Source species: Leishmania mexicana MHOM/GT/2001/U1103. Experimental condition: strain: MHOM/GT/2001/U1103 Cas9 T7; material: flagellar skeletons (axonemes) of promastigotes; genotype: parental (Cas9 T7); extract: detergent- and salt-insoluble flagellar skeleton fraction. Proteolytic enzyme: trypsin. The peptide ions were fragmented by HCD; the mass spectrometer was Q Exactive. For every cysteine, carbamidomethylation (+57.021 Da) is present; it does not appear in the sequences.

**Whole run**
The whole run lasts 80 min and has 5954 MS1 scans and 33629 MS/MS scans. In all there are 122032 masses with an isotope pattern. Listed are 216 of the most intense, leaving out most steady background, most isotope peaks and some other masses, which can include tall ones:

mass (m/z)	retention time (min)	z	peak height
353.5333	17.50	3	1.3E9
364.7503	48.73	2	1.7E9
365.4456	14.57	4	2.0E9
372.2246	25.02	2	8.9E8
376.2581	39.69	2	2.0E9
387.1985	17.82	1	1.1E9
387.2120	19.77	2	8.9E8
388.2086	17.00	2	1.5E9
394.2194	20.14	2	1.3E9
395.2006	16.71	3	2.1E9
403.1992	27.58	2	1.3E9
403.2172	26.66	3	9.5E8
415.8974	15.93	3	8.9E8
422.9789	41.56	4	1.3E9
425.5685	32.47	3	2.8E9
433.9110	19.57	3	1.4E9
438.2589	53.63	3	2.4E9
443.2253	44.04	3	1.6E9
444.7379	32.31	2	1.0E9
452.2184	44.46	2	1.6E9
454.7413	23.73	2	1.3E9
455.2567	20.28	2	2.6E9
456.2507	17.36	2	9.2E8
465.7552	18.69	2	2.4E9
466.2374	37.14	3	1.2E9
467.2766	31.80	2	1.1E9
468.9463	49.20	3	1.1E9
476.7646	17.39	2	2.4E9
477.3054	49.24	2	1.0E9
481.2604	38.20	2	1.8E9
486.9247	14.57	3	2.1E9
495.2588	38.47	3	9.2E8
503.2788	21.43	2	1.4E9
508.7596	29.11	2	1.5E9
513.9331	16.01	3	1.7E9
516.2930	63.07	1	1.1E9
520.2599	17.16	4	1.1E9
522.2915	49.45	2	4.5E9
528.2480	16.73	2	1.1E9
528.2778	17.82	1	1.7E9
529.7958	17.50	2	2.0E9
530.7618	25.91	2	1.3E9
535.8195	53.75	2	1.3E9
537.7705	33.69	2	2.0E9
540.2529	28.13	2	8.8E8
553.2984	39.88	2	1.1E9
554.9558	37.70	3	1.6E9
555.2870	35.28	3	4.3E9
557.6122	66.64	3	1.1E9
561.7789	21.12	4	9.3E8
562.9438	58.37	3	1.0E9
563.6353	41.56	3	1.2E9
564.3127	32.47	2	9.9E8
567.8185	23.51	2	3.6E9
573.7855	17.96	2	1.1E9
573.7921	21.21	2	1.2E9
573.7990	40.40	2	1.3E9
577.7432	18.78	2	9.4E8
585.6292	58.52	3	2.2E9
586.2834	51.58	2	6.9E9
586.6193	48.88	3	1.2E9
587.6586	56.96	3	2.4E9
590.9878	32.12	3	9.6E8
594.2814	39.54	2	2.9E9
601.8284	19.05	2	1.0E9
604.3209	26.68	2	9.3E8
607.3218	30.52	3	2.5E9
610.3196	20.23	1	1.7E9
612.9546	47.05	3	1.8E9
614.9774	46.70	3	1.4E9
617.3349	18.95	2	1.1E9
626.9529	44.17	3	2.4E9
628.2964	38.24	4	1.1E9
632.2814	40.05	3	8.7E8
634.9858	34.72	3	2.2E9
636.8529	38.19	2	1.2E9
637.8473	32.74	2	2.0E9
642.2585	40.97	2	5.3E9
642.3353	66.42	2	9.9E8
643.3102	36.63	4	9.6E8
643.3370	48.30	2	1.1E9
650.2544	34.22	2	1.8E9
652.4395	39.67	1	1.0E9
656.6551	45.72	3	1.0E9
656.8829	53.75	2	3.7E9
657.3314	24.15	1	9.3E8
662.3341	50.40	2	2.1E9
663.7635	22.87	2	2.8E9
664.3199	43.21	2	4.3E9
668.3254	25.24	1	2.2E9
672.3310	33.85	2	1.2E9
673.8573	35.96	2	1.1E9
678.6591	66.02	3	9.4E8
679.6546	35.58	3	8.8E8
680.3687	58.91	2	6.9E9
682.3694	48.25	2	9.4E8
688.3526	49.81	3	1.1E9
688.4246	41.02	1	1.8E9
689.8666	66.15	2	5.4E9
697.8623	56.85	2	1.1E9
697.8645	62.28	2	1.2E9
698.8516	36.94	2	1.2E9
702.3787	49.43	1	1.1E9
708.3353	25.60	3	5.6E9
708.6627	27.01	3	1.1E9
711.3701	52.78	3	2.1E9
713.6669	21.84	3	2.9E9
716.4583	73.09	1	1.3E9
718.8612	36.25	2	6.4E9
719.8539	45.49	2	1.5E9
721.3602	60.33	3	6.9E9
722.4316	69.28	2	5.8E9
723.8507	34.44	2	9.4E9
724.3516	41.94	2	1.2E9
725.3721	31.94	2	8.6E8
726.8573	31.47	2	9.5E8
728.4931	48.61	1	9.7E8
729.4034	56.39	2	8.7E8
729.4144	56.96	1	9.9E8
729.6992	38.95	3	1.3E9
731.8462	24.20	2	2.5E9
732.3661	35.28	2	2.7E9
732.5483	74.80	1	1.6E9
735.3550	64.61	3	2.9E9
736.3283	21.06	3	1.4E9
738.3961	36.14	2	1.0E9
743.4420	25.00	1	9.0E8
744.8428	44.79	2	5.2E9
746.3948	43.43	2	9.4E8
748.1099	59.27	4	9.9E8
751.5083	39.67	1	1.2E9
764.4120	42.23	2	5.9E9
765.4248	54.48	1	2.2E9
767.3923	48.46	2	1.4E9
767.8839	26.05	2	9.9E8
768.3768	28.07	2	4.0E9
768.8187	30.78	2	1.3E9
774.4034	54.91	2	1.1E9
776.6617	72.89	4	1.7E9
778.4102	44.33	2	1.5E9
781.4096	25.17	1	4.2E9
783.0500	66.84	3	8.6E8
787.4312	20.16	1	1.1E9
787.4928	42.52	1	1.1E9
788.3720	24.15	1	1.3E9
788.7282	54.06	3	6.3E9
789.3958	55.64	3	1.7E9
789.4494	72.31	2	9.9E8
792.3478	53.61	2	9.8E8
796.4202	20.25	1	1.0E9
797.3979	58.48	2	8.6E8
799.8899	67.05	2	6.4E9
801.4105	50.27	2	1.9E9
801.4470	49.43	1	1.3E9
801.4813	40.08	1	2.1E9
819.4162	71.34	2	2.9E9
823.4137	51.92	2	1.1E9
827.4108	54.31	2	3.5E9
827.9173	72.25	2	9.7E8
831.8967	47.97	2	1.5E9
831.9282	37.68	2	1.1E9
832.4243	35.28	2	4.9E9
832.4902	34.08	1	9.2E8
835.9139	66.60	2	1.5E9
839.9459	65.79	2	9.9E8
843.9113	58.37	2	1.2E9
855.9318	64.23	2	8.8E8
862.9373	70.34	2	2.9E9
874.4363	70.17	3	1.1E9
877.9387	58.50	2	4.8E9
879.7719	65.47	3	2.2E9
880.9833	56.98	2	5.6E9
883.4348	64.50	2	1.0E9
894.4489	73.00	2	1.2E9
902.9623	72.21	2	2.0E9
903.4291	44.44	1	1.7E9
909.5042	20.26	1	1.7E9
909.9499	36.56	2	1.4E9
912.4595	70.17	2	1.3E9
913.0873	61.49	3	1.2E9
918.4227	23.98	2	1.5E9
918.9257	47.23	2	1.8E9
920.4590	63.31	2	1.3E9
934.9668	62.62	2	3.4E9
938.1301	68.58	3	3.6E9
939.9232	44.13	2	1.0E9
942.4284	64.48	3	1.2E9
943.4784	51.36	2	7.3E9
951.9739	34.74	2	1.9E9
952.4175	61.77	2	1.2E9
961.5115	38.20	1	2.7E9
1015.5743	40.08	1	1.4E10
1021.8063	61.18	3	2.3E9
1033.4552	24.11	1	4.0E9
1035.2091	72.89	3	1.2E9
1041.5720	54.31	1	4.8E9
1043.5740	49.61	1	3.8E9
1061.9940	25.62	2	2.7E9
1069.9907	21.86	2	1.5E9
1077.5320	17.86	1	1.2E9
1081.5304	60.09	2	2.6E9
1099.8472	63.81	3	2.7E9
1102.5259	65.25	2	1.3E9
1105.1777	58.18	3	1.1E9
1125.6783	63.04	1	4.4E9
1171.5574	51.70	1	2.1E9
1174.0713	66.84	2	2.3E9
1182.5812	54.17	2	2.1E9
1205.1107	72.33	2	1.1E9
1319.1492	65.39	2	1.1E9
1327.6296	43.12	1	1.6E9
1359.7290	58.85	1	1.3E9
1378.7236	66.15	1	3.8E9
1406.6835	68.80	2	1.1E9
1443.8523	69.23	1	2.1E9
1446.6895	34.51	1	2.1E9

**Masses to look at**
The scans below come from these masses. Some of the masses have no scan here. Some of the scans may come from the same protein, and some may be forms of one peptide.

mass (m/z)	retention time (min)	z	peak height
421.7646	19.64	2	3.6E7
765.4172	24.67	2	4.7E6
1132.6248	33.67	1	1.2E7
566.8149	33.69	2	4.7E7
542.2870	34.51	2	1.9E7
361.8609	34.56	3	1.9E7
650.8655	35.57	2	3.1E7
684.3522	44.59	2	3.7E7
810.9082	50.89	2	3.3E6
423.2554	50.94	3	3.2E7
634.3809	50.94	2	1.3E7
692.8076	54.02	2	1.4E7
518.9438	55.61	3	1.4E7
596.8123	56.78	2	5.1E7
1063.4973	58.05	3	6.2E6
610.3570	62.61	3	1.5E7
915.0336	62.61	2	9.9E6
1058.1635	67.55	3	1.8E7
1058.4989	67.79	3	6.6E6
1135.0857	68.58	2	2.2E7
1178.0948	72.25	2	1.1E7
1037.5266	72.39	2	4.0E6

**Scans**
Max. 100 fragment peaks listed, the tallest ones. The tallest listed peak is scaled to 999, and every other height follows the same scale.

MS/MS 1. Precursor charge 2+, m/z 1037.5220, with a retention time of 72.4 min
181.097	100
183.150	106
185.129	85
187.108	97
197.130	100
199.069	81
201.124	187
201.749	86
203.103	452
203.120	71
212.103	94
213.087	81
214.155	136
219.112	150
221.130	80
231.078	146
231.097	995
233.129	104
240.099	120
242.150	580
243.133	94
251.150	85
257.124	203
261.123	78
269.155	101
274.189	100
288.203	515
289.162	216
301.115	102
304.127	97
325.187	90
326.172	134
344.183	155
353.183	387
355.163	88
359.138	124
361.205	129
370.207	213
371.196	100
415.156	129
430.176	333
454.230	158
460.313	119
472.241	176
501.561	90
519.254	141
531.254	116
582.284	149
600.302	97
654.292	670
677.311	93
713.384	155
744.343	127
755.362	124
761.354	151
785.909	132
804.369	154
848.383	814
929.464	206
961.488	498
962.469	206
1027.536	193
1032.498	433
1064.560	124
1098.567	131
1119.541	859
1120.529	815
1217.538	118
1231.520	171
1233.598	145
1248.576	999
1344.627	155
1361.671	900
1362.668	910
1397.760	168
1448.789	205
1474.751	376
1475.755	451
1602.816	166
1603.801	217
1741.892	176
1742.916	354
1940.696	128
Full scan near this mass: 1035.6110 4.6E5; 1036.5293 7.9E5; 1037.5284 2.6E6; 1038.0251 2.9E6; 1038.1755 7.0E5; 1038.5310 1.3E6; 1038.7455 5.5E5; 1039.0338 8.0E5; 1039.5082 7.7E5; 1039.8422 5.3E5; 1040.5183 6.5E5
Fragment ions: y3 +GGR 289.162; y5 +TE 519.254; y7 +QN 761.354; y8 +S 848.383; y10 +AI 1032.498; y11 +S 1119.541; y12 +E 1248.576; y13 +I 1361.671; y14 +L 1474.751; y15 +Q 1602.816; b2 +TE 231.097; b3 +L 344.183; b4 +Q 472.241; b5 +Q 600.302; b6 +L 713.384; y13-17 1344.627; b2-18 213.087; b3-18 326.172; b4-18 454.230; b5-18 582.284; a2 203.103; internal AI 185.129; internal IS 201.124; internal LQ-28 214.155; internal LQ 242.150; internal EL 243.133; internal QQ 257.124; internal ELQ-18 353.183; internal LQQ 370.207; internal ELQ 371.196; y13 13C 1362.668; y14 13C 1475.755
Peptide: TELQQLIESAISQNTEGGR
Reliability: 99%
Protein: Uncharacterized protein (LMXM_34_5080, E9B734)

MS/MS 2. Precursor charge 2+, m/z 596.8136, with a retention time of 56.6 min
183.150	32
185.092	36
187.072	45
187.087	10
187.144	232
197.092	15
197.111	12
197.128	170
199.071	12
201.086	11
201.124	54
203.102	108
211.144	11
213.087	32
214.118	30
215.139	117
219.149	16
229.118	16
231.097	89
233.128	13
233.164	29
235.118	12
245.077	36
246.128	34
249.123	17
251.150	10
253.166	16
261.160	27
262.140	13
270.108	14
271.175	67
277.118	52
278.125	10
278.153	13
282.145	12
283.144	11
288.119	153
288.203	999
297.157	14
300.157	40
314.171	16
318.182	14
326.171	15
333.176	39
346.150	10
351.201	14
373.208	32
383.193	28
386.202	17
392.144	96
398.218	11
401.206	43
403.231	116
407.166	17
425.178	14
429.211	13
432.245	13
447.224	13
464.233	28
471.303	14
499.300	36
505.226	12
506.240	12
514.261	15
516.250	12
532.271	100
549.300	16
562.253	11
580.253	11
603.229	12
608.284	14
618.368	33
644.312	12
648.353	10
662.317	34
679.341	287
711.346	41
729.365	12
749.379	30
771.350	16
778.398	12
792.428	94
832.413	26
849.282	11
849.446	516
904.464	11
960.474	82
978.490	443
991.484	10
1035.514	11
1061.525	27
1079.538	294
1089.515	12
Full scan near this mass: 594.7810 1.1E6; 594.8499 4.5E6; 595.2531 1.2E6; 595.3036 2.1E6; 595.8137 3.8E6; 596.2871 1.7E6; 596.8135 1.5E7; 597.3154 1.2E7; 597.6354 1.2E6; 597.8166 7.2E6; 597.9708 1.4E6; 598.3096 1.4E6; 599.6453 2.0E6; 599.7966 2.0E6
Fragment ions: y2 +LR 288.203; y3 +D 403.231; y4 +E 532.271; y5 +F 679.341; y6 +L 792.428; y7 +G 849.446; y8 +E 978.490; y9 +T 1079.538; b2 +IT 215.139; b4 +EG 401.206; y2-17 271.175; y3-17 386.202; y4-18 514.261; y5-17 662.317; y7-17 832.413; y8-18 960.474; y9-18 1061.525; b2-18 197.128; b3-18 326.171; b4-18 383.193; a2 187.144; a4 373.208; internal EG 187.072; internal DL-28 201.124; internal TE-28 203.102; internal TE-18 213.087; internal DL 229.118; internal TE 231.097; internal LF-28 233.164; internal ED 245.077; internal FE-28 249.123; internal LF 261.160; internal TEG-18 270.108; internal FE 277.118; internal EGL-18 282.145; internal TEG 288.119; internal EGL 300.157; internal GLF 318.182; internal FED 392.144; internal EGLF 447.224; internal LFED 505.226
Peptide: ITEGLFEDLR
Reliability: 99%
Protein: Uncharacterized protein (LMXM_34_5080, E9B734)

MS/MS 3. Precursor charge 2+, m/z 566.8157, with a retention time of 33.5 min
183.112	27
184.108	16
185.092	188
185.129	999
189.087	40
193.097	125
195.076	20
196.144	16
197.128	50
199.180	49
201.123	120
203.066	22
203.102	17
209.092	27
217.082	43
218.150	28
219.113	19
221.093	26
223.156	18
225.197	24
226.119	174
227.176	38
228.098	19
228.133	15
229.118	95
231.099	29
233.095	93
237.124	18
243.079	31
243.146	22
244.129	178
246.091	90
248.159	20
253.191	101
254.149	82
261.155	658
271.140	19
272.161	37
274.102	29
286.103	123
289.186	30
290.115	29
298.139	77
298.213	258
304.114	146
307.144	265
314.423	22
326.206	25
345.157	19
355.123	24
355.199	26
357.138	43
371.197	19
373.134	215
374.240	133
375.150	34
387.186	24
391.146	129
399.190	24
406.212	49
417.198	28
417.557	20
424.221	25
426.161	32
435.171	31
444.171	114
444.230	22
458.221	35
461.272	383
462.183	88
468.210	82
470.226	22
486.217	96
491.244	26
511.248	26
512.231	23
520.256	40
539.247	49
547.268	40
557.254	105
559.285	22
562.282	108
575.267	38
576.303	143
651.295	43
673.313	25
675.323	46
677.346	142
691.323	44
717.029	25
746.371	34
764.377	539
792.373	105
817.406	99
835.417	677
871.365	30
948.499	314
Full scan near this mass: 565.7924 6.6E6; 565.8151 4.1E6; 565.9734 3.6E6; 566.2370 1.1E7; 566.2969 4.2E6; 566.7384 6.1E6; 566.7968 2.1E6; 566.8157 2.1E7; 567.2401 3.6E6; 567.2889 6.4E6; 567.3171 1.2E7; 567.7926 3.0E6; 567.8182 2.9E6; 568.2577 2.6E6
Fragment ions: y2 +NK 261.155; y3 +I 374.240; y4 +S 461.272; y5 +D 576.303; y6 +T 677.346; y7 +S 764.377; y8 +A 835.417; y9 +L 948.499; b2 +AL 185.129; b3 +L 298.213; y2-18 243.146; y2-17 244.129; y7-18 746.371; y8-18 817.406; internal SI-18 183.112; internal ST 189.087; internal LL-28 199.180; internal SI 201.123; internal DS 203.066; internal TD 217.082; internal LL 227.176; internal IN 228.133; internal LAS-18 254.149; internal LAS 272.161; internal STD-18 286.103; internal STD 304.114; internal ASTD 375.150; internal STDS 391.146; internal TDSI 417.198
Peptide: ALLASTDSINK
Reliability: 99%
Protein: Uncharacterized protein (LMXM_34_5080, E9B734)

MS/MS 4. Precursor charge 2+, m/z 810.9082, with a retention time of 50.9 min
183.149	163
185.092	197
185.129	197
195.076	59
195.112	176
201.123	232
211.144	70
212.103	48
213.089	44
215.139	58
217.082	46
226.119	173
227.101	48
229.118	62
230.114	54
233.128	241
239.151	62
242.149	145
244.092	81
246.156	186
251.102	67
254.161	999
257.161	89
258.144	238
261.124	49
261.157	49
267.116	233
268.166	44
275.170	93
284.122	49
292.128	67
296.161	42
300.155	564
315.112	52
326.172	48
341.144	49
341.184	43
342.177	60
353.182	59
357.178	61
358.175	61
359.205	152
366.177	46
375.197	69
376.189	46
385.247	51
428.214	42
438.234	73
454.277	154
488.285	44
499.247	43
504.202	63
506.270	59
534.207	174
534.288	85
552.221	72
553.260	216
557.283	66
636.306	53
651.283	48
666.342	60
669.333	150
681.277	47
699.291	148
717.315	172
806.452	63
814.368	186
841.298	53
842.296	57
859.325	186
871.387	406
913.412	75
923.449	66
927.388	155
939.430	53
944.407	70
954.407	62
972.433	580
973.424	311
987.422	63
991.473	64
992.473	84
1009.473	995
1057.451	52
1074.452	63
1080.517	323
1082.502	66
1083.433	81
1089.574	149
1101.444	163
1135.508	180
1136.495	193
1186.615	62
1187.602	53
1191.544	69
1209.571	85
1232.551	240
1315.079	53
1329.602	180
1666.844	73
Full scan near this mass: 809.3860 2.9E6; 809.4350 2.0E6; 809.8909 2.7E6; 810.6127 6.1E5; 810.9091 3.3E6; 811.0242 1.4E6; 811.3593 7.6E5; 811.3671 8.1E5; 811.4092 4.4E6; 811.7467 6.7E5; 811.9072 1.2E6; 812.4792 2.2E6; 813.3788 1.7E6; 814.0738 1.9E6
Fragment ions: y3 +PSR 359.205; y4 +F 506.270; y5 +Y 669.333; y9 1009.473; y10 +A 1080.517; b2 +LA 185.129; b3 +D 300.155; y3-17 342.177; y9-18 991.473; y11-17 1191.544; internal PGG 212.103; internal APG 226.119; internal GGE 244.092; internal PGGE 341.144; internal DLQ 357.178; internal ADLQ 428.214
Peptide: LADLQAPGGEYFPSR
Reliability: 98%
Protein: Uncharacterized protein (LMXM_32_0460, E9B3M4)

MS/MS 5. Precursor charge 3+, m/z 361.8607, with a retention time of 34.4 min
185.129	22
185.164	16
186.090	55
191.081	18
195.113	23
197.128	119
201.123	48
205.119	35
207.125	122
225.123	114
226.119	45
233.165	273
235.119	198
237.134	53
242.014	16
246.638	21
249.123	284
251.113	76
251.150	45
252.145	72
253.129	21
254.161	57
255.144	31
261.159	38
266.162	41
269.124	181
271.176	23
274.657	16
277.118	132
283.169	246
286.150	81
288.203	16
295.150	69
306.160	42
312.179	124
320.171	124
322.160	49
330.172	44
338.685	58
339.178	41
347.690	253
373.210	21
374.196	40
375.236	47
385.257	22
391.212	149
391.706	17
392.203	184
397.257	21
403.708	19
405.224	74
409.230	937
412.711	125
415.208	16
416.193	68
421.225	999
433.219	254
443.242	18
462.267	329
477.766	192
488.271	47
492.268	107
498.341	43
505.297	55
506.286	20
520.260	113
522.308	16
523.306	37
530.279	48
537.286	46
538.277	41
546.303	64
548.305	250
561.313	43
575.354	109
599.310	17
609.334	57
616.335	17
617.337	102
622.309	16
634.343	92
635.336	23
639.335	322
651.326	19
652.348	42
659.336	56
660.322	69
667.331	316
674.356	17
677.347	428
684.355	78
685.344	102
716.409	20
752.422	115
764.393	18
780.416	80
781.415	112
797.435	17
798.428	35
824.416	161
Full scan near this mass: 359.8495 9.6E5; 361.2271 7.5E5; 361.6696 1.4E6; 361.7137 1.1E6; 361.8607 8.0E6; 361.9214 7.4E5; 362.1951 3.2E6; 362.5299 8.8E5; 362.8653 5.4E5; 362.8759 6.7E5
Fragment ions: y2 +HR 312.179; y3 +P 409.230; y3^2 205.119; y4^2 +R 283.169; y5^2 +E 347.690; y6^2 +F 421.225; y7^2 +L 477.766; y2-17 295.150; y3-17 392.203; y4-17 548.305; y4-17^2 274.657; y5-17 677.347; y5-18^2 338.685; y5-17^2 339.178; y6-17 824.416; y6-17^2 412.711; b2-18 225.123; internal PH-28 207.125; internal LF-28 233.165; internal PH 235.119; internal FE-28 249.123; internal RP 254.161; internal LF 261.159; internal FE 277.118; internal ER 286.150; internal FER-18 415.208; internal FER 433.219; internal ERPH 520.260; internal LFER 546.303
Peptide: [+42.0106]-SLFERPHR
Reliability: 99%
Protein: Uncharacterized protein (LMXM_34_5080, E9B734)

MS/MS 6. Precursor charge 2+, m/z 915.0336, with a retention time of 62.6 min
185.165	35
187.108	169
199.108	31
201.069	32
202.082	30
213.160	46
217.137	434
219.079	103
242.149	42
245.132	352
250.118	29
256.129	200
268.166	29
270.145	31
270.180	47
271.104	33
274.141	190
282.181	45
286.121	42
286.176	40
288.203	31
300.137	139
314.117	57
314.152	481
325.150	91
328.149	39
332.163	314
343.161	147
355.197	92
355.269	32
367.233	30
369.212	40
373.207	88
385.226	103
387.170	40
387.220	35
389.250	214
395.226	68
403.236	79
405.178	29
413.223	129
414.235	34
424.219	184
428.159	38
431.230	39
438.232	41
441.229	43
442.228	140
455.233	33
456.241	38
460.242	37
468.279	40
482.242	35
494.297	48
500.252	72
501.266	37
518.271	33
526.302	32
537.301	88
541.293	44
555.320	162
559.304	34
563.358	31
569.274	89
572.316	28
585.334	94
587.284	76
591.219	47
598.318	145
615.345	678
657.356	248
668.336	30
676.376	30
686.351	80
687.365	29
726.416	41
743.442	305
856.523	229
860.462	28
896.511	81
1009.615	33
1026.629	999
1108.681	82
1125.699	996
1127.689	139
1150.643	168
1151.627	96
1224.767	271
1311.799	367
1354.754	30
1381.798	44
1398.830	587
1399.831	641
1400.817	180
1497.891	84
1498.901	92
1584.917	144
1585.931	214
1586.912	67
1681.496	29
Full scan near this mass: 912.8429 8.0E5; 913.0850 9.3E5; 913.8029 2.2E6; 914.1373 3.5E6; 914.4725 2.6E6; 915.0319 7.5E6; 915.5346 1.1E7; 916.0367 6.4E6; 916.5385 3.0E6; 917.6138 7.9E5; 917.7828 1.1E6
Fragment ions: y2 +LR 288.203; y3 +T 389.250; y5 +PE 615.345; y6 +K 743.442; y7 +L 856.523; y9 +IG 1026.629; y10 +V 1125.699; y10^2 563.358; y11 +V 1224.767; y12 +S 1311.799; y13 +S 1398.830; y14 +V 1497.891; y15 +S 1584.917; b2 +LM 245.132; b3 +S 332.163; b4 +V 431.230; y4-17 501.266; y5-17 598.318; y6-17 726.416; y8-17 896.511; y10-17 1108.681; y13-17 1381.798; b3-18 314.152; b4-18 413.223; b5-18 500.252; b6-18 587.284; b7-18 686.351; a2 217.137; a4 403.236; internal VI-28 185.165; internal SV 187.108; internal MS-18 201.069; internal VI 213.160; internal MS 219.079; internal SVS-18 256.129; internal SVV-18 268.166; internal VIG 270.180; internal SVS 274.141; internal SVV 286.176; internal PET 328.149; internal KPE 355.197; internal VSSV 373.207; internal MSVS 405.178; internal LKPE 468.279; y13 13C 1399.831; y14 13C 1498.901; y15 13C 1585.931
Peptide: LMSVSSVVIGLKPETLR
Reliability: 99%
Protein: Uncharacterized protein (LMXM_34_5080, E9B734)

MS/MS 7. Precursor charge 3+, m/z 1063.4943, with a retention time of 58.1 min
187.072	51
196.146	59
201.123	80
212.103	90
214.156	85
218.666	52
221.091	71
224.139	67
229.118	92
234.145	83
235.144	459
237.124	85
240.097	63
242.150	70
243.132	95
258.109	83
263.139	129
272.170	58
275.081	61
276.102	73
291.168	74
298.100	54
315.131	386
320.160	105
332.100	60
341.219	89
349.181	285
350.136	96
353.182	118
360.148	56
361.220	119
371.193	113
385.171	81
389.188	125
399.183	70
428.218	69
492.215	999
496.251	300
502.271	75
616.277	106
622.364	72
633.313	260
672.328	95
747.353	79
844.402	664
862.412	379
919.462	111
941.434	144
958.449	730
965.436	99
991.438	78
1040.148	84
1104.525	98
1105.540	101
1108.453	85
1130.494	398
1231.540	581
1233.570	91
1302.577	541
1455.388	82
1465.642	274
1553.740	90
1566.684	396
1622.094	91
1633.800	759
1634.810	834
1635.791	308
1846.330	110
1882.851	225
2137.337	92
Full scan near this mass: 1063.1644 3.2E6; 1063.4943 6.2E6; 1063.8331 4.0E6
Fragment ions: y3 +SSR 349.181; y4 +F 496.251; y5 +H 633.313; y6 +N 747.353; y7 +P 844.402; y8 +N 958.449; y10 +GD 1130.494; y11 +T 1231.540; y11^2 616.277; y12 +A 1302.577; y13 +Y 1465.642; y14 +T 1566.684; b2 +VY 263.139; b3 +G 320.160; b8 965.436; b6-18 672.328; a2 235.144; internal GE 187.072; internal EV-28 201.123; internal NP 212.103; internal QL-28 214.156; internal YG 221.091; internal EV 229.118; internal EQ-18 240.097; internal QL 242.150; internal LE 243.132; internal EQ 258.109; internal M[+15.9949]Q 276.102; internal GEQ 315.131; internal YGE 350.136; internal EQL-18 353.182; internal EQL 371.193; internal QLM[+15.9949] 389.188; internal LM[+15.9949]QL 502.271
Peptide: VYGEQLM[+15.9949]QLEVSDITYATGDNPNHFSSR with an M+1 precursor
Reliability: 98%
Protein: Uncharacterized protein (LMXM_34_5080, E9B734)

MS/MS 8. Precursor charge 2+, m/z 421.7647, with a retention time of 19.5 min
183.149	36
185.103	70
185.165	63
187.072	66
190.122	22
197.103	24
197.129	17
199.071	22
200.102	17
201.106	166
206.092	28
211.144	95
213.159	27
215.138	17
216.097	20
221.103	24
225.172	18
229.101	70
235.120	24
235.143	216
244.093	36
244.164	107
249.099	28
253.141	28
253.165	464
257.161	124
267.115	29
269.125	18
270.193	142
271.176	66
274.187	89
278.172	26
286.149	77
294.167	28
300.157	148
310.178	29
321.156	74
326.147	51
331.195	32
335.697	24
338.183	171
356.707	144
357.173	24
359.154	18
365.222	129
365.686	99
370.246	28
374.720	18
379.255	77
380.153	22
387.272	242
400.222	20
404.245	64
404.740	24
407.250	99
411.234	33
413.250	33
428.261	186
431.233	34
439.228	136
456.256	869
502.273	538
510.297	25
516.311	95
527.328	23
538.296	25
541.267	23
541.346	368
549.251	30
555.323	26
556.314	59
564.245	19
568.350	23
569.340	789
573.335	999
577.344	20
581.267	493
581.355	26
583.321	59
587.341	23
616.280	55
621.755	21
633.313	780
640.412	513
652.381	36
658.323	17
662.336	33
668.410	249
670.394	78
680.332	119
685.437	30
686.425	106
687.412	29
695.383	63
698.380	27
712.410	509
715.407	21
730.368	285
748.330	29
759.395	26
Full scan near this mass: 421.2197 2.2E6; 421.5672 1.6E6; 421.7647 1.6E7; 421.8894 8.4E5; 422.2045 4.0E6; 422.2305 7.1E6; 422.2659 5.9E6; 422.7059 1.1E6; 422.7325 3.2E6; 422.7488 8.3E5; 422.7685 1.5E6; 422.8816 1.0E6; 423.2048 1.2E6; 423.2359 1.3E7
Fragment ions: y2 +VR 274.187; y3 +L 387.272; y4 +E 516.311; y5 +G 573.335; y6^2 +R 365.222; b2 +LR 270.193; b4 +GE 456.256; b5 +L 569.340; b6 +V 668.410; y2-17 257.161; y3-17 370.246; y5-18 555.323; y5-17 556.314; y6-17 712.410; y6-17^2 356.707; b2-17 253.165; b4-17 439.228; a4 428.261; a5 541.346; a6 640.412; precursor-17^2 413.250; internal LV-28 185.165; internal GE 187.072; internal LV 213.159; internal GEL 300.157
Peptide: LRGELVR
Reliability: 99%
Protein: Uncharacterized protein (LMXM_34_5080, E9B734)

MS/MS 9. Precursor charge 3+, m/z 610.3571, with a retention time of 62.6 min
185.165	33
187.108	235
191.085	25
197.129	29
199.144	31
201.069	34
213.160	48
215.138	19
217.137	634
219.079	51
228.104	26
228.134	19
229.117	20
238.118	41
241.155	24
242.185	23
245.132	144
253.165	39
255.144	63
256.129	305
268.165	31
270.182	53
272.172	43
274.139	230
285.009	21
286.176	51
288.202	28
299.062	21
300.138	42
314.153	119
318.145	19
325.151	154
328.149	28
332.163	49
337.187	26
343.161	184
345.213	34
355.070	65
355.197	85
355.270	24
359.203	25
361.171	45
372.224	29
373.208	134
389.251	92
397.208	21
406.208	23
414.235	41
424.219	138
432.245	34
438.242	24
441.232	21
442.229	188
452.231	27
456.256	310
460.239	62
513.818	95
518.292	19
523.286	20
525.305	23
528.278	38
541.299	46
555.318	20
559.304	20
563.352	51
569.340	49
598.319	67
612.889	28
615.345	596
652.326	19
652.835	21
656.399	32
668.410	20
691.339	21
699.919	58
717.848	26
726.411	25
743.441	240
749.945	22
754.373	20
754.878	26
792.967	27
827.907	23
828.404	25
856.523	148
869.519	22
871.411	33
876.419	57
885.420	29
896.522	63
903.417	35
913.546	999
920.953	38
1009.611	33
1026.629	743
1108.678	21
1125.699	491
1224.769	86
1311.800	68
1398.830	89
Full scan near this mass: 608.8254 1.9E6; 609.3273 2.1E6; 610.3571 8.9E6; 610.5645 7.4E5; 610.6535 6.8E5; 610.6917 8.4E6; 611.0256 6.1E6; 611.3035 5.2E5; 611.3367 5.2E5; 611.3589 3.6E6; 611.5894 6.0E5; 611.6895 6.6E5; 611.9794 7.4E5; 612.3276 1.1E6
The same neutral mass as scan 6, in a different charge state and at about the same time. Recurring here: scan 6's y6, y7, y9, y10, y10^2, y11, y12 and y13.
Fragment ions: y2 +LR 288.202; y3 +T 389.251; y4 +E 518.292; y5 +P 615.345; y6 +K 743.441; y6^2 372.224; y7 +L 856.523; y8 +G 913.546; y9 +I 1026.629; y9^2 513.818; y10 +V 1125.699; y10^2 563.352; y11 +V 1224.769; y11^2 612.889; y12 +S 1311.800; y13 +S 1398.830; y13^2 699.919; y15^2 +SV 792.967; b2 +LM 245.132; b3 +S 332.163; y5-17 598.319; y6-17 726.411; y8-17 896.522; y9-17 1009.611; y10-17 1108.678; b3-18 314.153; a2 217.137; internal VI-28 185.165; internal SV 187.108; internal MS-28 191.085; internal TL-18 197.129; internal VV 199.144; internal MS-18 201.069; internal VI 213.160; internal TL 215.138; internal MS 219.079; internal LK 242.185; internal SVS-18 256.129; internal SVV-18 268.165; internal VIG 270.182; internal SVS 274.139; internal SVV 286.176; internal MSV-18 300.138; internal MSV 318.145; internal PET 328.149; internal KPE-18 337.187; internal KPE 355.197; internal SVSS 361.171; internal VSSV 373.208; internal PETL 441.232
Peptide: LMSVSSVVIGLKPETLR
Reliability: 99%
Protein: Uncharacterized protein (LMXM_34_5080, E9B734)

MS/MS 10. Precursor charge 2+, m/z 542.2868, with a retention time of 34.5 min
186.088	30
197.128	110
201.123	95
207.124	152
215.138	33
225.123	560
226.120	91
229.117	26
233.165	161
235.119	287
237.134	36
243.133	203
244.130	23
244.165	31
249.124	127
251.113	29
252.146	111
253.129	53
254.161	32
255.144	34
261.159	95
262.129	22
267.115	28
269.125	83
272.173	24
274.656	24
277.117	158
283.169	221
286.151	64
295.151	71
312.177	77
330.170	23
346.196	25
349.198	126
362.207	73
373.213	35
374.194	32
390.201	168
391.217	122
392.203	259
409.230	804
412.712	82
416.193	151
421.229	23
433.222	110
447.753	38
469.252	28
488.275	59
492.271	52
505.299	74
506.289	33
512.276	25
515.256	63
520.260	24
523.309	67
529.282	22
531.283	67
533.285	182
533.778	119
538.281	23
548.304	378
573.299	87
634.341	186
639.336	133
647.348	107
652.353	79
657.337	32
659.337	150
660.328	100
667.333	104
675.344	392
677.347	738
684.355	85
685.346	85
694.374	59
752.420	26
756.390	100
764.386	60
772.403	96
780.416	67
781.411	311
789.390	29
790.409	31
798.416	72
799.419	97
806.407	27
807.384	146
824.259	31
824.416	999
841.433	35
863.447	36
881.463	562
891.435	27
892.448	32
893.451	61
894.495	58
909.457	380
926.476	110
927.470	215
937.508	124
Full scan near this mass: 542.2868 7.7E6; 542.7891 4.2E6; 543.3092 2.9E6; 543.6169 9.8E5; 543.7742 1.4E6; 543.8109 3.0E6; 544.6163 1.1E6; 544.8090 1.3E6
The same neutral mass as scan 5, at another charge and at about the same time. Shared peaks include scan 5's y2, y3, y4^2 and y6^2.
Fragment ions: y2 +HR 312.177; y3 +P 409.230; y4^2 +R 283.169; y5 +E 694.374; y6 +F 841.433; y6^2 421.229; b2 +[+42.0106]-SL 243.133; b3 +F 390.201; b5 +ER 675.344; b6 +P 772.403; b7 +H 909.457; y2-17 295.151; y3-18 391.217; y3-17 392.203; y4-17 548.304; y4-17^2 274.656; y5-17 677.347; y6-17 824.416; y6-17^2 412.712; y7-17 937.508; y7-17^2 469.252; b2-18 225.123; b5-18 657.337; a2 215.138; a3 362.207; a5 647.348; a7 881.463; precursor-18^2 533.285; precursor-17^2 533.778; internal PH-28 207.124; internal LF-28 233.165; internal PH 235.119; internal FE-28 249.124; internal RP 254.161; internal LF 261.159; internal FE 277.117; internal ER 286.151; internal FER 433.222; internal ERPH 520.260
Peptide: [+42.0106]-SLFERPHR
Reliability: 99%
Protein: Uncharacterized protein (LMXM_34_5080, E9B734)

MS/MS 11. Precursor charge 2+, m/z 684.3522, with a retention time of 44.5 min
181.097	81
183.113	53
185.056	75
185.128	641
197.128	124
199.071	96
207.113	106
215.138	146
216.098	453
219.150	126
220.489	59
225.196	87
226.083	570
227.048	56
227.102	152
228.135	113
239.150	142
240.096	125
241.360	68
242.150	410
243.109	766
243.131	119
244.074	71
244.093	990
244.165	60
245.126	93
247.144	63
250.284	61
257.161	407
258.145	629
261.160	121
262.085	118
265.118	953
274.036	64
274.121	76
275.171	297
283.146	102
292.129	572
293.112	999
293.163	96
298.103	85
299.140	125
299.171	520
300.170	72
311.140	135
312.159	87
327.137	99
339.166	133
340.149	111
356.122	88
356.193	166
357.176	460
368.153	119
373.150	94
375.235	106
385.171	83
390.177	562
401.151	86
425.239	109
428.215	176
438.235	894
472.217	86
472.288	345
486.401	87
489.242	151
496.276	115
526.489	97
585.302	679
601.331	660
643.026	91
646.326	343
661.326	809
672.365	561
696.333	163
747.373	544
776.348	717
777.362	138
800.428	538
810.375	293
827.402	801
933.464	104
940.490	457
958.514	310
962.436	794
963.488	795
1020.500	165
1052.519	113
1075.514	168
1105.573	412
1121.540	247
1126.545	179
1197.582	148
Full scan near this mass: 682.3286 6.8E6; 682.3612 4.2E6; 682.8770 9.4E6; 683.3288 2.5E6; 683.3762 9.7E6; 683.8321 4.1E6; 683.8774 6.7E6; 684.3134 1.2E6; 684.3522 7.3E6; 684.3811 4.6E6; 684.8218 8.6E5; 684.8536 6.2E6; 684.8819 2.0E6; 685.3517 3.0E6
Fragment ions: y3 +LSR 375.235; y5 +PE 601.331; y6 +A 672.365; y7 +Q 800.428; y8 +Y 963.488; y9 +Y 1126.545; y10 +A 1197.582; b3 +GIA 242.150; b6 +YYQ 696.333; y2-17 245.126
Peptide: GIAYYQAPELSR
Reliability: 90%
Protein: Endosomal trafficking protein RME-8 (LMXM_29_2210, E9B0Z4)
Further peaks fit a co-eluting peptide: ALNEINQFYQK, 2+, precursor 684.35. Ions: b2 185.128; y2 275.171; b3 299.171; b4 428.215; y3 438.235; y4 585.302; y6 827.402; y7 940.490

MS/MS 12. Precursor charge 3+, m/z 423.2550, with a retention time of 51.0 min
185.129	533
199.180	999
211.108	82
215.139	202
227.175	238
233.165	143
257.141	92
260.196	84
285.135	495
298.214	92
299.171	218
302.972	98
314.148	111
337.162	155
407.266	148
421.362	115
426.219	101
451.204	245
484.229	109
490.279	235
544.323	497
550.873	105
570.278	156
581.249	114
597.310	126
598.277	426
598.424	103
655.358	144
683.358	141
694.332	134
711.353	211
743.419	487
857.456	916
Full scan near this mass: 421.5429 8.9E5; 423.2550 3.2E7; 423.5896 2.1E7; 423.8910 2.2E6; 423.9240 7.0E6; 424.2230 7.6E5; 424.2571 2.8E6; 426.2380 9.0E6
Fragment ions: y2 +LK 260.196; y3 +F 407.266; y4 +H 544.323; y6 +AQ 743.419; y7 +N 857.456; b2 +IL 227.175; b3 +A 298.214; y5-17 655.358; a2 199.180; internal LA 185.129; internal HF-28 257.141; internal HF 285.135; internal ALN 299.171; internal NAQ 314.148; internal AQH 337.162; internal NAQH 451.204; internal AQHF 484.229
Peptide: ILALNAQHFLK
Reliability: 99%
Protein: Fibrillarin (LMXM_19_0100, E9ARW1)

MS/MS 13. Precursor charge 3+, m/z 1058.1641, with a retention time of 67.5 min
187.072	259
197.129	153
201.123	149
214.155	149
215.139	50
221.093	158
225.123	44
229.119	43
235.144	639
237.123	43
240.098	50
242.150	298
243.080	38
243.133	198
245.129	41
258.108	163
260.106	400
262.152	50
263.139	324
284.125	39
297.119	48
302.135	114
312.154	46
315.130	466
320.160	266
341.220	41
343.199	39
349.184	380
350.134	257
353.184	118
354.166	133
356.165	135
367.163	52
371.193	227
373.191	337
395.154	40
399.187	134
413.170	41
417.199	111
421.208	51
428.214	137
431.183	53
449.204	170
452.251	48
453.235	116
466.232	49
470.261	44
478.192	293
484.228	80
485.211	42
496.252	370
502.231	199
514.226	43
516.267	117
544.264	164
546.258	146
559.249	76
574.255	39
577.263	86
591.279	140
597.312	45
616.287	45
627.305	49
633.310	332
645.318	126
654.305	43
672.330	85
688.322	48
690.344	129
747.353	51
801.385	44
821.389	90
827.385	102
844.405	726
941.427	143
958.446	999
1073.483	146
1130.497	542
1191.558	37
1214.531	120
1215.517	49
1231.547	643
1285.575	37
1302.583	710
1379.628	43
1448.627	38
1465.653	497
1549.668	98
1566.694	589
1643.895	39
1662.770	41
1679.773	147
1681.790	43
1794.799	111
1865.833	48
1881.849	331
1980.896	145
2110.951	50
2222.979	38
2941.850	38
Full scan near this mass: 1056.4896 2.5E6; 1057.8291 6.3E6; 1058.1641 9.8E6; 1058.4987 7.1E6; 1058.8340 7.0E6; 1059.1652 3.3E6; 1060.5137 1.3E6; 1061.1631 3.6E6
Fragment ions: y2 +SR 262.152; y3 +S 349.184; y4 +F 496.252; y5 +H 633.310; y6 +N 747.353; y7 +P 844.405; y8 +N 958.446; y9 +D 1073.483; y10 +G 1130.497; y11 +T 1231.547; y12 +A 1302.583; y13 +Y 1465.653; y14 +T 1566.694; y15 +I 1679.773; y16 +D 1794.799; y17 +S 1881.849; y17^2 941.427; y18 +V 1980.896; b2 +VY 263.139; b3 +G 320.160; b4 +E 449.204; b5 +Q 577.263; b6 +L 690.344; b7 +M 821.389; b10 +QLE 1191.558; y7-17 827.385; y11-17 1214.531; y13-17 1448.627; y14-17 1549.668; y15-17 1662.770; b2-18 245.129; b5-18 559.249; b6-18 672.330; a2 235.144; a4 421.208; internal GE 187.072; internal IT-18 197.129; internal EV-28 201.123; internal QL-28 214.155; internal IT 215.139; internal YG 221.093; internal LE-18 225.123; internal EV 229.119; internal EQ-18 240.098; internal QL 242.150; internal LE 243.133; internal EQ 258.108; internal MQ 260.106; internal VSD-18 284.125; internal GEQ-18 297.119; internal VSD 302.135; internal GEQ 315.130; internal YGE 350.134; internal EQL-18 353.184; internal EQL 371.193; internal QLM 373.191; internal SDIT 417.199; internal GEQL 428.214; internal QLEV 470.261; internal YGEQ 478.192; internal EQLM 502.231
Peptide: VYGEQLMQLEVSDITYATGDNPNHFSSR with an M+1 precursor
Reliability: 99%
Protein: Uncharacterized protein (LMXM_34_5080, E9B734)

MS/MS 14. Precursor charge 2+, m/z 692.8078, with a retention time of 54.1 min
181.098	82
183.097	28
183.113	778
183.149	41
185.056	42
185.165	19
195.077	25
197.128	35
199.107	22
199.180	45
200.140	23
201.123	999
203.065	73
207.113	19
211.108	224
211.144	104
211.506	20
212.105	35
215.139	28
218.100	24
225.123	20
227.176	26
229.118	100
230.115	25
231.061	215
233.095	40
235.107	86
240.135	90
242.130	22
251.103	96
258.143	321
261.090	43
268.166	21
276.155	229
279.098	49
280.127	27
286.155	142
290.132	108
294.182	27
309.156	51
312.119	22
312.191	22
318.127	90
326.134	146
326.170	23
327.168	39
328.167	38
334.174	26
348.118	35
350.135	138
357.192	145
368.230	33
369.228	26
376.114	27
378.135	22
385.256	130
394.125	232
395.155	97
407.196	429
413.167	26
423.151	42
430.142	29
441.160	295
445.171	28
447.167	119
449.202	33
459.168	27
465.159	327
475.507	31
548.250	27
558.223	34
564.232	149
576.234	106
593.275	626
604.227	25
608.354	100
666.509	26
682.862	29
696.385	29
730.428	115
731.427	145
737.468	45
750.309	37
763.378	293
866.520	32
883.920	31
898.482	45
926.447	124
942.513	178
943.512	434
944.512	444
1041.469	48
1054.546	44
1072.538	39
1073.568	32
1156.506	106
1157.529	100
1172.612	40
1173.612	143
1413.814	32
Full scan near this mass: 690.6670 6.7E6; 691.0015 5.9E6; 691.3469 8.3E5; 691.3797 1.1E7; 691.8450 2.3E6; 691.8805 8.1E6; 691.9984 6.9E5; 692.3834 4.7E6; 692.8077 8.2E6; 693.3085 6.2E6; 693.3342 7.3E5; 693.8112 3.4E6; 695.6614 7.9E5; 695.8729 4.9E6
Fragment ions: y2 +EK 276.155; y3 +M 407.196; y4 +W 593.275; y6 +AV 763.378; y7 +Y 926.447; y8 +D 1041.469; y9 +D 1156.506; b2 +EV 229.118; b4 +DD 459.168; y2-18 258.143; b2-18 211.108; b3-18 326.134; b4-18 441.160; b5-18 604.227; a2 201.123; internal YAV 334.174; internal DYA 350.135; internal AVW 357.192; internal DDY 394.125; internal WME 447.167; internal DYAV 449.202; internal DDYA 465.159
Peptide: EVDDYAVWMEK
Reliability: 99%
Protein: Uncharacterized protein (LMXM_34_5080, E9B734)
Further peaks fit a co-eluting peptide: LPTQPDTMLPLR, 2+, precursor 691.38. Ions: b2 211.144; b3 312.191; y3 385.256; y6 730.428; y8 942.513

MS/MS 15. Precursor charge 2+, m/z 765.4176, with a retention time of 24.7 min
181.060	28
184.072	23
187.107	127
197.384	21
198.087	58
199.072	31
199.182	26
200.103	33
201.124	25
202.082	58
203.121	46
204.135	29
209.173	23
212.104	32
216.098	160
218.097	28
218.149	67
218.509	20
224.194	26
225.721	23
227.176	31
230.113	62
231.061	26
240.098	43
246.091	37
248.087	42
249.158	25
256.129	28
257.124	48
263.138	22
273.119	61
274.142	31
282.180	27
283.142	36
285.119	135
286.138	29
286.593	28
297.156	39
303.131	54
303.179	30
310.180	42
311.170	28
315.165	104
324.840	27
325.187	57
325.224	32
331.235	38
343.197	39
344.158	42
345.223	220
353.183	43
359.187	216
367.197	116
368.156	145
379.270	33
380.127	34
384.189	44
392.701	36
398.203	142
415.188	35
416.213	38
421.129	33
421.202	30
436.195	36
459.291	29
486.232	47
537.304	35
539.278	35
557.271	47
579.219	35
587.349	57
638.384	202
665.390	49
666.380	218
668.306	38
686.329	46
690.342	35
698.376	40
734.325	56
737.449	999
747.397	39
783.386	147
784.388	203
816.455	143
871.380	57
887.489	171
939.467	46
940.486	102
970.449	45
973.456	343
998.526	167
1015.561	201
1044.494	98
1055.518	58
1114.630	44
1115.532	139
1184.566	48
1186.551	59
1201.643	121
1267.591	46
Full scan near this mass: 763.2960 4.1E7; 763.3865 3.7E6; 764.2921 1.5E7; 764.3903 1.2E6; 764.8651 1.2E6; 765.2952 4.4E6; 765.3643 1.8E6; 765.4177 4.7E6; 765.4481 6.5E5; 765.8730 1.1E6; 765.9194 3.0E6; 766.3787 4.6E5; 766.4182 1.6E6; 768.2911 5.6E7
Fragment ions: y2 +AK 218.149; y3 +I 331.235; y4 +Q 459.291; y5 +Q 587.349; y7 +TQ 816.455; y8 +A 887.489; y9 +Q 1015.561; y10 +V 1114.630; y11 +S 1201.643; b2 +LS 201.124; b4 +QS 416.213; y6-17 698.376; y9-17 998.526; b3-18 311.170; b4-18 398.203
Peptide: LSQSVQATQQQIAK
Reliability: 99%
Protein: Uncharacterized protein (LMXM_11_0830, E9ANM7)

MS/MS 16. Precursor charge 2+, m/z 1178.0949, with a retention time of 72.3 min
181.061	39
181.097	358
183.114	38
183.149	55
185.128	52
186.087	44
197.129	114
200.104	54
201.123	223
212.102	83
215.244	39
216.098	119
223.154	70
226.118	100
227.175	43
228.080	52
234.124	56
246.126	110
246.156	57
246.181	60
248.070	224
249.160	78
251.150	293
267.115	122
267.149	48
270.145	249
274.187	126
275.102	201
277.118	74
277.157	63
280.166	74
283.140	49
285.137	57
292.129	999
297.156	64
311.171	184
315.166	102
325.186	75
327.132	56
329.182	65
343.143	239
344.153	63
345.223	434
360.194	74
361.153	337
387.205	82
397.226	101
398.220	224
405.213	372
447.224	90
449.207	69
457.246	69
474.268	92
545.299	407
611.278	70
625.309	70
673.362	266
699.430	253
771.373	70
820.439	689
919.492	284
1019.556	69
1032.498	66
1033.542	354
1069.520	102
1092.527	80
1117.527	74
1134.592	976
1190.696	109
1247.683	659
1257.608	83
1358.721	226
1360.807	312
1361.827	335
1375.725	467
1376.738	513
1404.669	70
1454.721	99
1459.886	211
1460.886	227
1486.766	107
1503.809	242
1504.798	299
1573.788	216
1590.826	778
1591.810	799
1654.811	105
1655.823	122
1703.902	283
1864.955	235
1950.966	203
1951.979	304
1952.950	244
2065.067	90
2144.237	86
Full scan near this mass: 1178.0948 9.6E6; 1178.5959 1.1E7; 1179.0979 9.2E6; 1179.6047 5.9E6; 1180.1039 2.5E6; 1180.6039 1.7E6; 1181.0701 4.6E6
Fragment ions: y2 +VR 274.187; y3 +A 345.223; y4 +E 474.268; y5 +A 545.299; y6 +Q 673.362; y7 +F 820.439; y8 +V 919.492; y9 +N 1033.542; y10 +T 1134.592; y11 +L 1247.683; y12 +Q 1375.725; y13 +Q 1503.809; y14 +S 1590.826; y15 +L 1703.902; y17 +SC 1950.966; b2 +YQ 292.129; b3 +L 405.213; y4-17 457.246; y12-17 1358.721; y13-17 1486.766; y14-17 1573.788; b2-17 275.102; b3-18 387.205; internal LS-18 183.114; internal QA 200.104; internal LS 201.123; internal SQ 216.098; internal SC 248.070; internal TNV-18 297.156; internal QLS-18 311.171; internal TNV 315.166; internal QLS 329.182; internal LSC-18 343.143; internal LSC 361.153; y12 13C 1376.738; y17 13C 1951.979
Peptide: YQLSCLSQQLTNVFQAEAVR
Reliability: 99%
Protein: Uncharacterized protein (LMXM_34_5080, E9B734)

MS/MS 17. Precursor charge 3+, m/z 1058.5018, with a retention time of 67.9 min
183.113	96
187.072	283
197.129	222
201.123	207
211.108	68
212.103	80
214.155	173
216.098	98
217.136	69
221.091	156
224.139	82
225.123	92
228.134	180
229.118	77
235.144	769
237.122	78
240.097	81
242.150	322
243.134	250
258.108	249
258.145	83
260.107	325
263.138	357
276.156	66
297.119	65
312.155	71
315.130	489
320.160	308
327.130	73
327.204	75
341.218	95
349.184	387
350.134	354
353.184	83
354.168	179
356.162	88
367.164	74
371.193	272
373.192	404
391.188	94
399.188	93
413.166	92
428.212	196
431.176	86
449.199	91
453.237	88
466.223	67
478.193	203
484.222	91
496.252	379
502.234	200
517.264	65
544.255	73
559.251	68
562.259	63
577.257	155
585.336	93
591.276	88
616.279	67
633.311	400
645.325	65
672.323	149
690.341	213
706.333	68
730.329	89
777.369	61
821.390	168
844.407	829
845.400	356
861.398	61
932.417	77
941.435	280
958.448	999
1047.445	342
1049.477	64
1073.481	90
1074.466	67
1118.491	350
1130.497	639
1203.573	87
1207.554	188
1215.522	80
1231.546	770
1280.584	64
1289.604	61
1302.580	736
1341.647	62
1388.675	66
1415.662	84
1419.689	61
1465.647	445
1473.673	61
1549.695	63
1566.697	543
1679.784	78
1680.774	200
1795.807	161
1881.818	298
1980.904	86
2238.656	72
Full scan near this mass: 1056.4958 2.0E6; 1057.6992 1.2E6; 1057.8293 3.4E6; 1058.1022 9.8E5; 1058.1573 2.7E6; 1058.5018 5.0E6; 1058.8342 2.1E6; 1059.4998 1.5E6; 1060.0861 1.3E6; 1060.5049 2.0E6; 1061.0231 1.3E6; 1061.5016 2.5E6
Fragment ions: y3 +SSR 349.184; y4 +F 496.252; y5 +H 633.311; y7 +PN 844.407; y8 +N 958.448; y9 +D 1073.481; y10 +G 1130.497; y11 +T 1231.546; y11^2 616.279; y12 +A 1302.580; y13 +Y 1465.647; y14 +T 1566.697; y15 +I 1679.784; y17 +SD 1881.818; y17^2 941.435; y18 +V 1980.904; b2 +VY 263.138; b3 +G 320.160; b4 +E 449.199; b5 +Q 577.257; b6 +L 690.341; b7 +M 821.390; y6-17 730.329; y23-17^2 1289.604; b5-18 559.251; b8-17 932.417; a2 235.144; internal GE 187.072; internal EV-28 201.123; internal EV-18 211.108; internal NP 212.103; internal QL-28 214.155; internal YG 221.091; internal LE-18 225.123; internal EV 229.118; internal EQ-18 240.097; internal QL 242.150; internal LE 243.134; internal EQ 258.108; internal MQ 260.107; internal GEQ-18 297.119; internal GEQ 315.130; internal DNP 327.130; internal YGE 350.134; internal EQL-18 353.184; internal EQL 371.193; internal QLM 373.192; internal GEQL 428.212; internal EVSD 431.176; internal YGEQ 478.193; internal EQLM 502.234; y15 13C 1680.774
Peptide: VYGEQLMQLEVSDITYATGDNPNHFSSR with an M+2 precursor
Reliability: 98%
Protein: Uncharacterized protein (LMXM_34_5080, E9B734)

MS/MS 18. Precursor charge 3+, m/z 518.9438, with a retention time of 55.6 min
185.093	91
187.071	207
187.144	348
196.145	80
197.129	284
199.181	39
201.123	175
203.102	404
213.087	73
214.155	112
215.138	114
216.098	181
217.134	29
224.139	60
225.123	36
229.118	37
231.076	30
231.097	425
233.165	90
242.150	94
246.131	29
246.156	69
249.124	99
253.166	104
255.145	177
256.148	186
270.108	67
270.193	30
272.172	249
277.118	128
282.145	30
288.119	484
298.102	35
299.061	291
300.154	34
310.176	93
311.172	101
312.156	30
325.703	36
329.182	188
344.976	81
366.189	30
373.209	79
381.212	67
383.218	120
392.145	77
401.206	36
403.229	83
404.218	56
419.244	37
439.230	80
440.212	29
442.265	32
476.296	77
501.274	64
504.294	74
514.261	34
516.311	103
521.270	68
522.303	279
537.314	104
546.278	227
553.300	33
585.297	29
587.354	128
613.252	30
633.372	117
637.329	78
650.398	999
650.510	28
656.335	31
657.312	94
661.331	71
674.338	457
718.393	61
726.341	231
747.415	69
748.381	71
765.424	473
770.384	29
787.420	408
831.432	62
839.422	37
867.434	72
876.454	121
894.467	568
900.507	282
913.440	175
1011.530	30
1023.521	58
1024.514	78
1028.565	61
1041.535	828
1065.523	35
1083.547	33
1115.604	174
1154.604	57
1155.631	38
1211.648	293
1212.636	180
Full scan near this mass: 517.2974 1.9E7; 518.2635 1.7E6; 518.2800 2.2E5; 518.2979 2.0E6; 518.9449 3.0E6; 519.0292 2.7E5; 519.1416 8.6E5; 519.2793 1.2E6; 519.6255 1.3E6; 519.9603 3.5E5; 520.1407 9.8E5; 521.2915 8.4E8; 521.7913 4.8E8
Against scan 2, this peptide measures about 362.20 Da heavier. Shared peaks include that scan's b2 and b4. Moved by the same mass: scan 2's y2 to 650.398 (y5 here), y3 to 765.424 (y6 here), y4 to 894.467 (y7 here), y5 to 1041.535 (y8 here), y7 to 1211.648 (y10 here).
Fragment ions: y2 +YK 310.176; y3 +A 381.212; y4 +R 537.314; y5 +L 650.398; y5^2 325.703; y6 +D 765.424; y6^2 383.218; y7 +E 894.467; y8 +F 1041.535; y8^2 521.270; y10 +GL 1211.648; b2 +IT 215.138; b4 +EG 401.206; y5-17 633.372; y6-18 747.415; y7-18 876.454; y8-18 1023.521; y8-17 1024.514; b2-18 197.129; a2 187.144; a4 373.209; internal TEG-18 270.108; internal EGL-18 282.145; internal TEG 288.119; internal EGL 300.154; internal FED 392.145; internal LRAY 504.294; internal EDLR 514.261
Peptide: ITEGLFEDLRAYK
Reliability: 99%
Protein: Uncharacterized protein (LMXM_34_5080, E9B734)

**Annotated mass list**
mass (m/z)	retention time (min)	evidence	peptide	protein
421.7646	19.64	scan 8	LRGELVR	Uncharacterized protein (E9B734)
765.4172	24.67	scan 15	LSQSVQATQQQIAK	Uncharacterized protein (E9ANM7)
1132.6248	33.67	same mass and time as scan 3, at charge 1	ALLASTDSINK	Uncharacterized protein (E9B734)
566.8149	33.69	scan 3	ALLASTDSINK	Uncharacterized protein (E9B734)
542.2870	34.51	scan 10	[+42.0106]-SLFERPHR	Uncharacterized protein (E9B734)
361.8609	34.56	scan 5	[+42.0106]-SLFERPHR	Uncharacterized protein (E9B734)
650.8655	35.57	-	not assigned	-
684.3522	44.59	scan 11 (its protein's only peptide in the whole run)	GIAYYQAPELSR	Endosomal trafficking protein RME-8 (E9B0Z4) (rests on one peptide)
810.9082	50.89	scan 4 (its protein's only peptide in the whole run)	LADLQAPGGEYFPSR	Uncharacterized protein (E9B3M4) (rests on one peptide)
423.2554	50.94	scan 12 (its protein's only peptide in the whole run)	ILALNAQHFLK	Fibrillarin (E9ARW1) (rests on one peptide)
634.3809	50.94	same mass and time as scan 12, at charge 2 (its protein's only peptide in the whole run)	ILALNAQHFLK	Fibrillarin (E9ARW1) (rests on one peptide)
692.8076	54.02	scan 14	EVDDYAVWMEK	Uncharacterized protein (E9B734)
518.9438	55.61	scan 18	ITEGLFEDLRAYK	Uncharacterized protein (E9B734)
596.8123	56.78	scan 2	ITEGLFEDLR	Uncharacterized protein (E9B734)
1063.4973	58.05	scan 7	VYGEQLM[+15.9949]QLEVSDITYATGDNPNHFSSR with an M+1 precursor	Uncharacterized protein (E9B734)
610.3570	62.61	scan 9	LMSVSSVVIGLKPETLR	Uncharacterized protein (E9B734)
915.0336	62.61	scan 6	LMSVSSVVIGLKPETLR	Uncharacterized protein (E9B734)
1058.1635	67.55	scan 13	VYGEQLMQLEVSDITYATGDNPNHFSSR with an M+1 precursor	Uncharacterized protein (E9B734)
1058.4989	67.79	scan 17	VYGEQLMQLEVSDITYATGDNPNHFSSR with an M+2 precursor	Uncharacterized protein (E9B734)
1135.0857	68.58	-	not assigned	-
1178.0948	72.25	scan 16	YQLSCLSQQLTNVFQAEAVR	Uncharacterized protein (E9B734)
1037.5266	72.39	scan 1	TELQQLIESAISQNTEGGR	Uncharacterized protein (E9B734)

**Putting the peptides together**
- Scans 1, 2, 3, 5, 6, 7, 8, 9, 10, 13, 14, 16, 17 and 18: 10 peptides of Uncharacterized protein (LMXM_34_5080, E9B734). These scans cover residues 2-96, 102-120 and 148-167 of its 171 residues.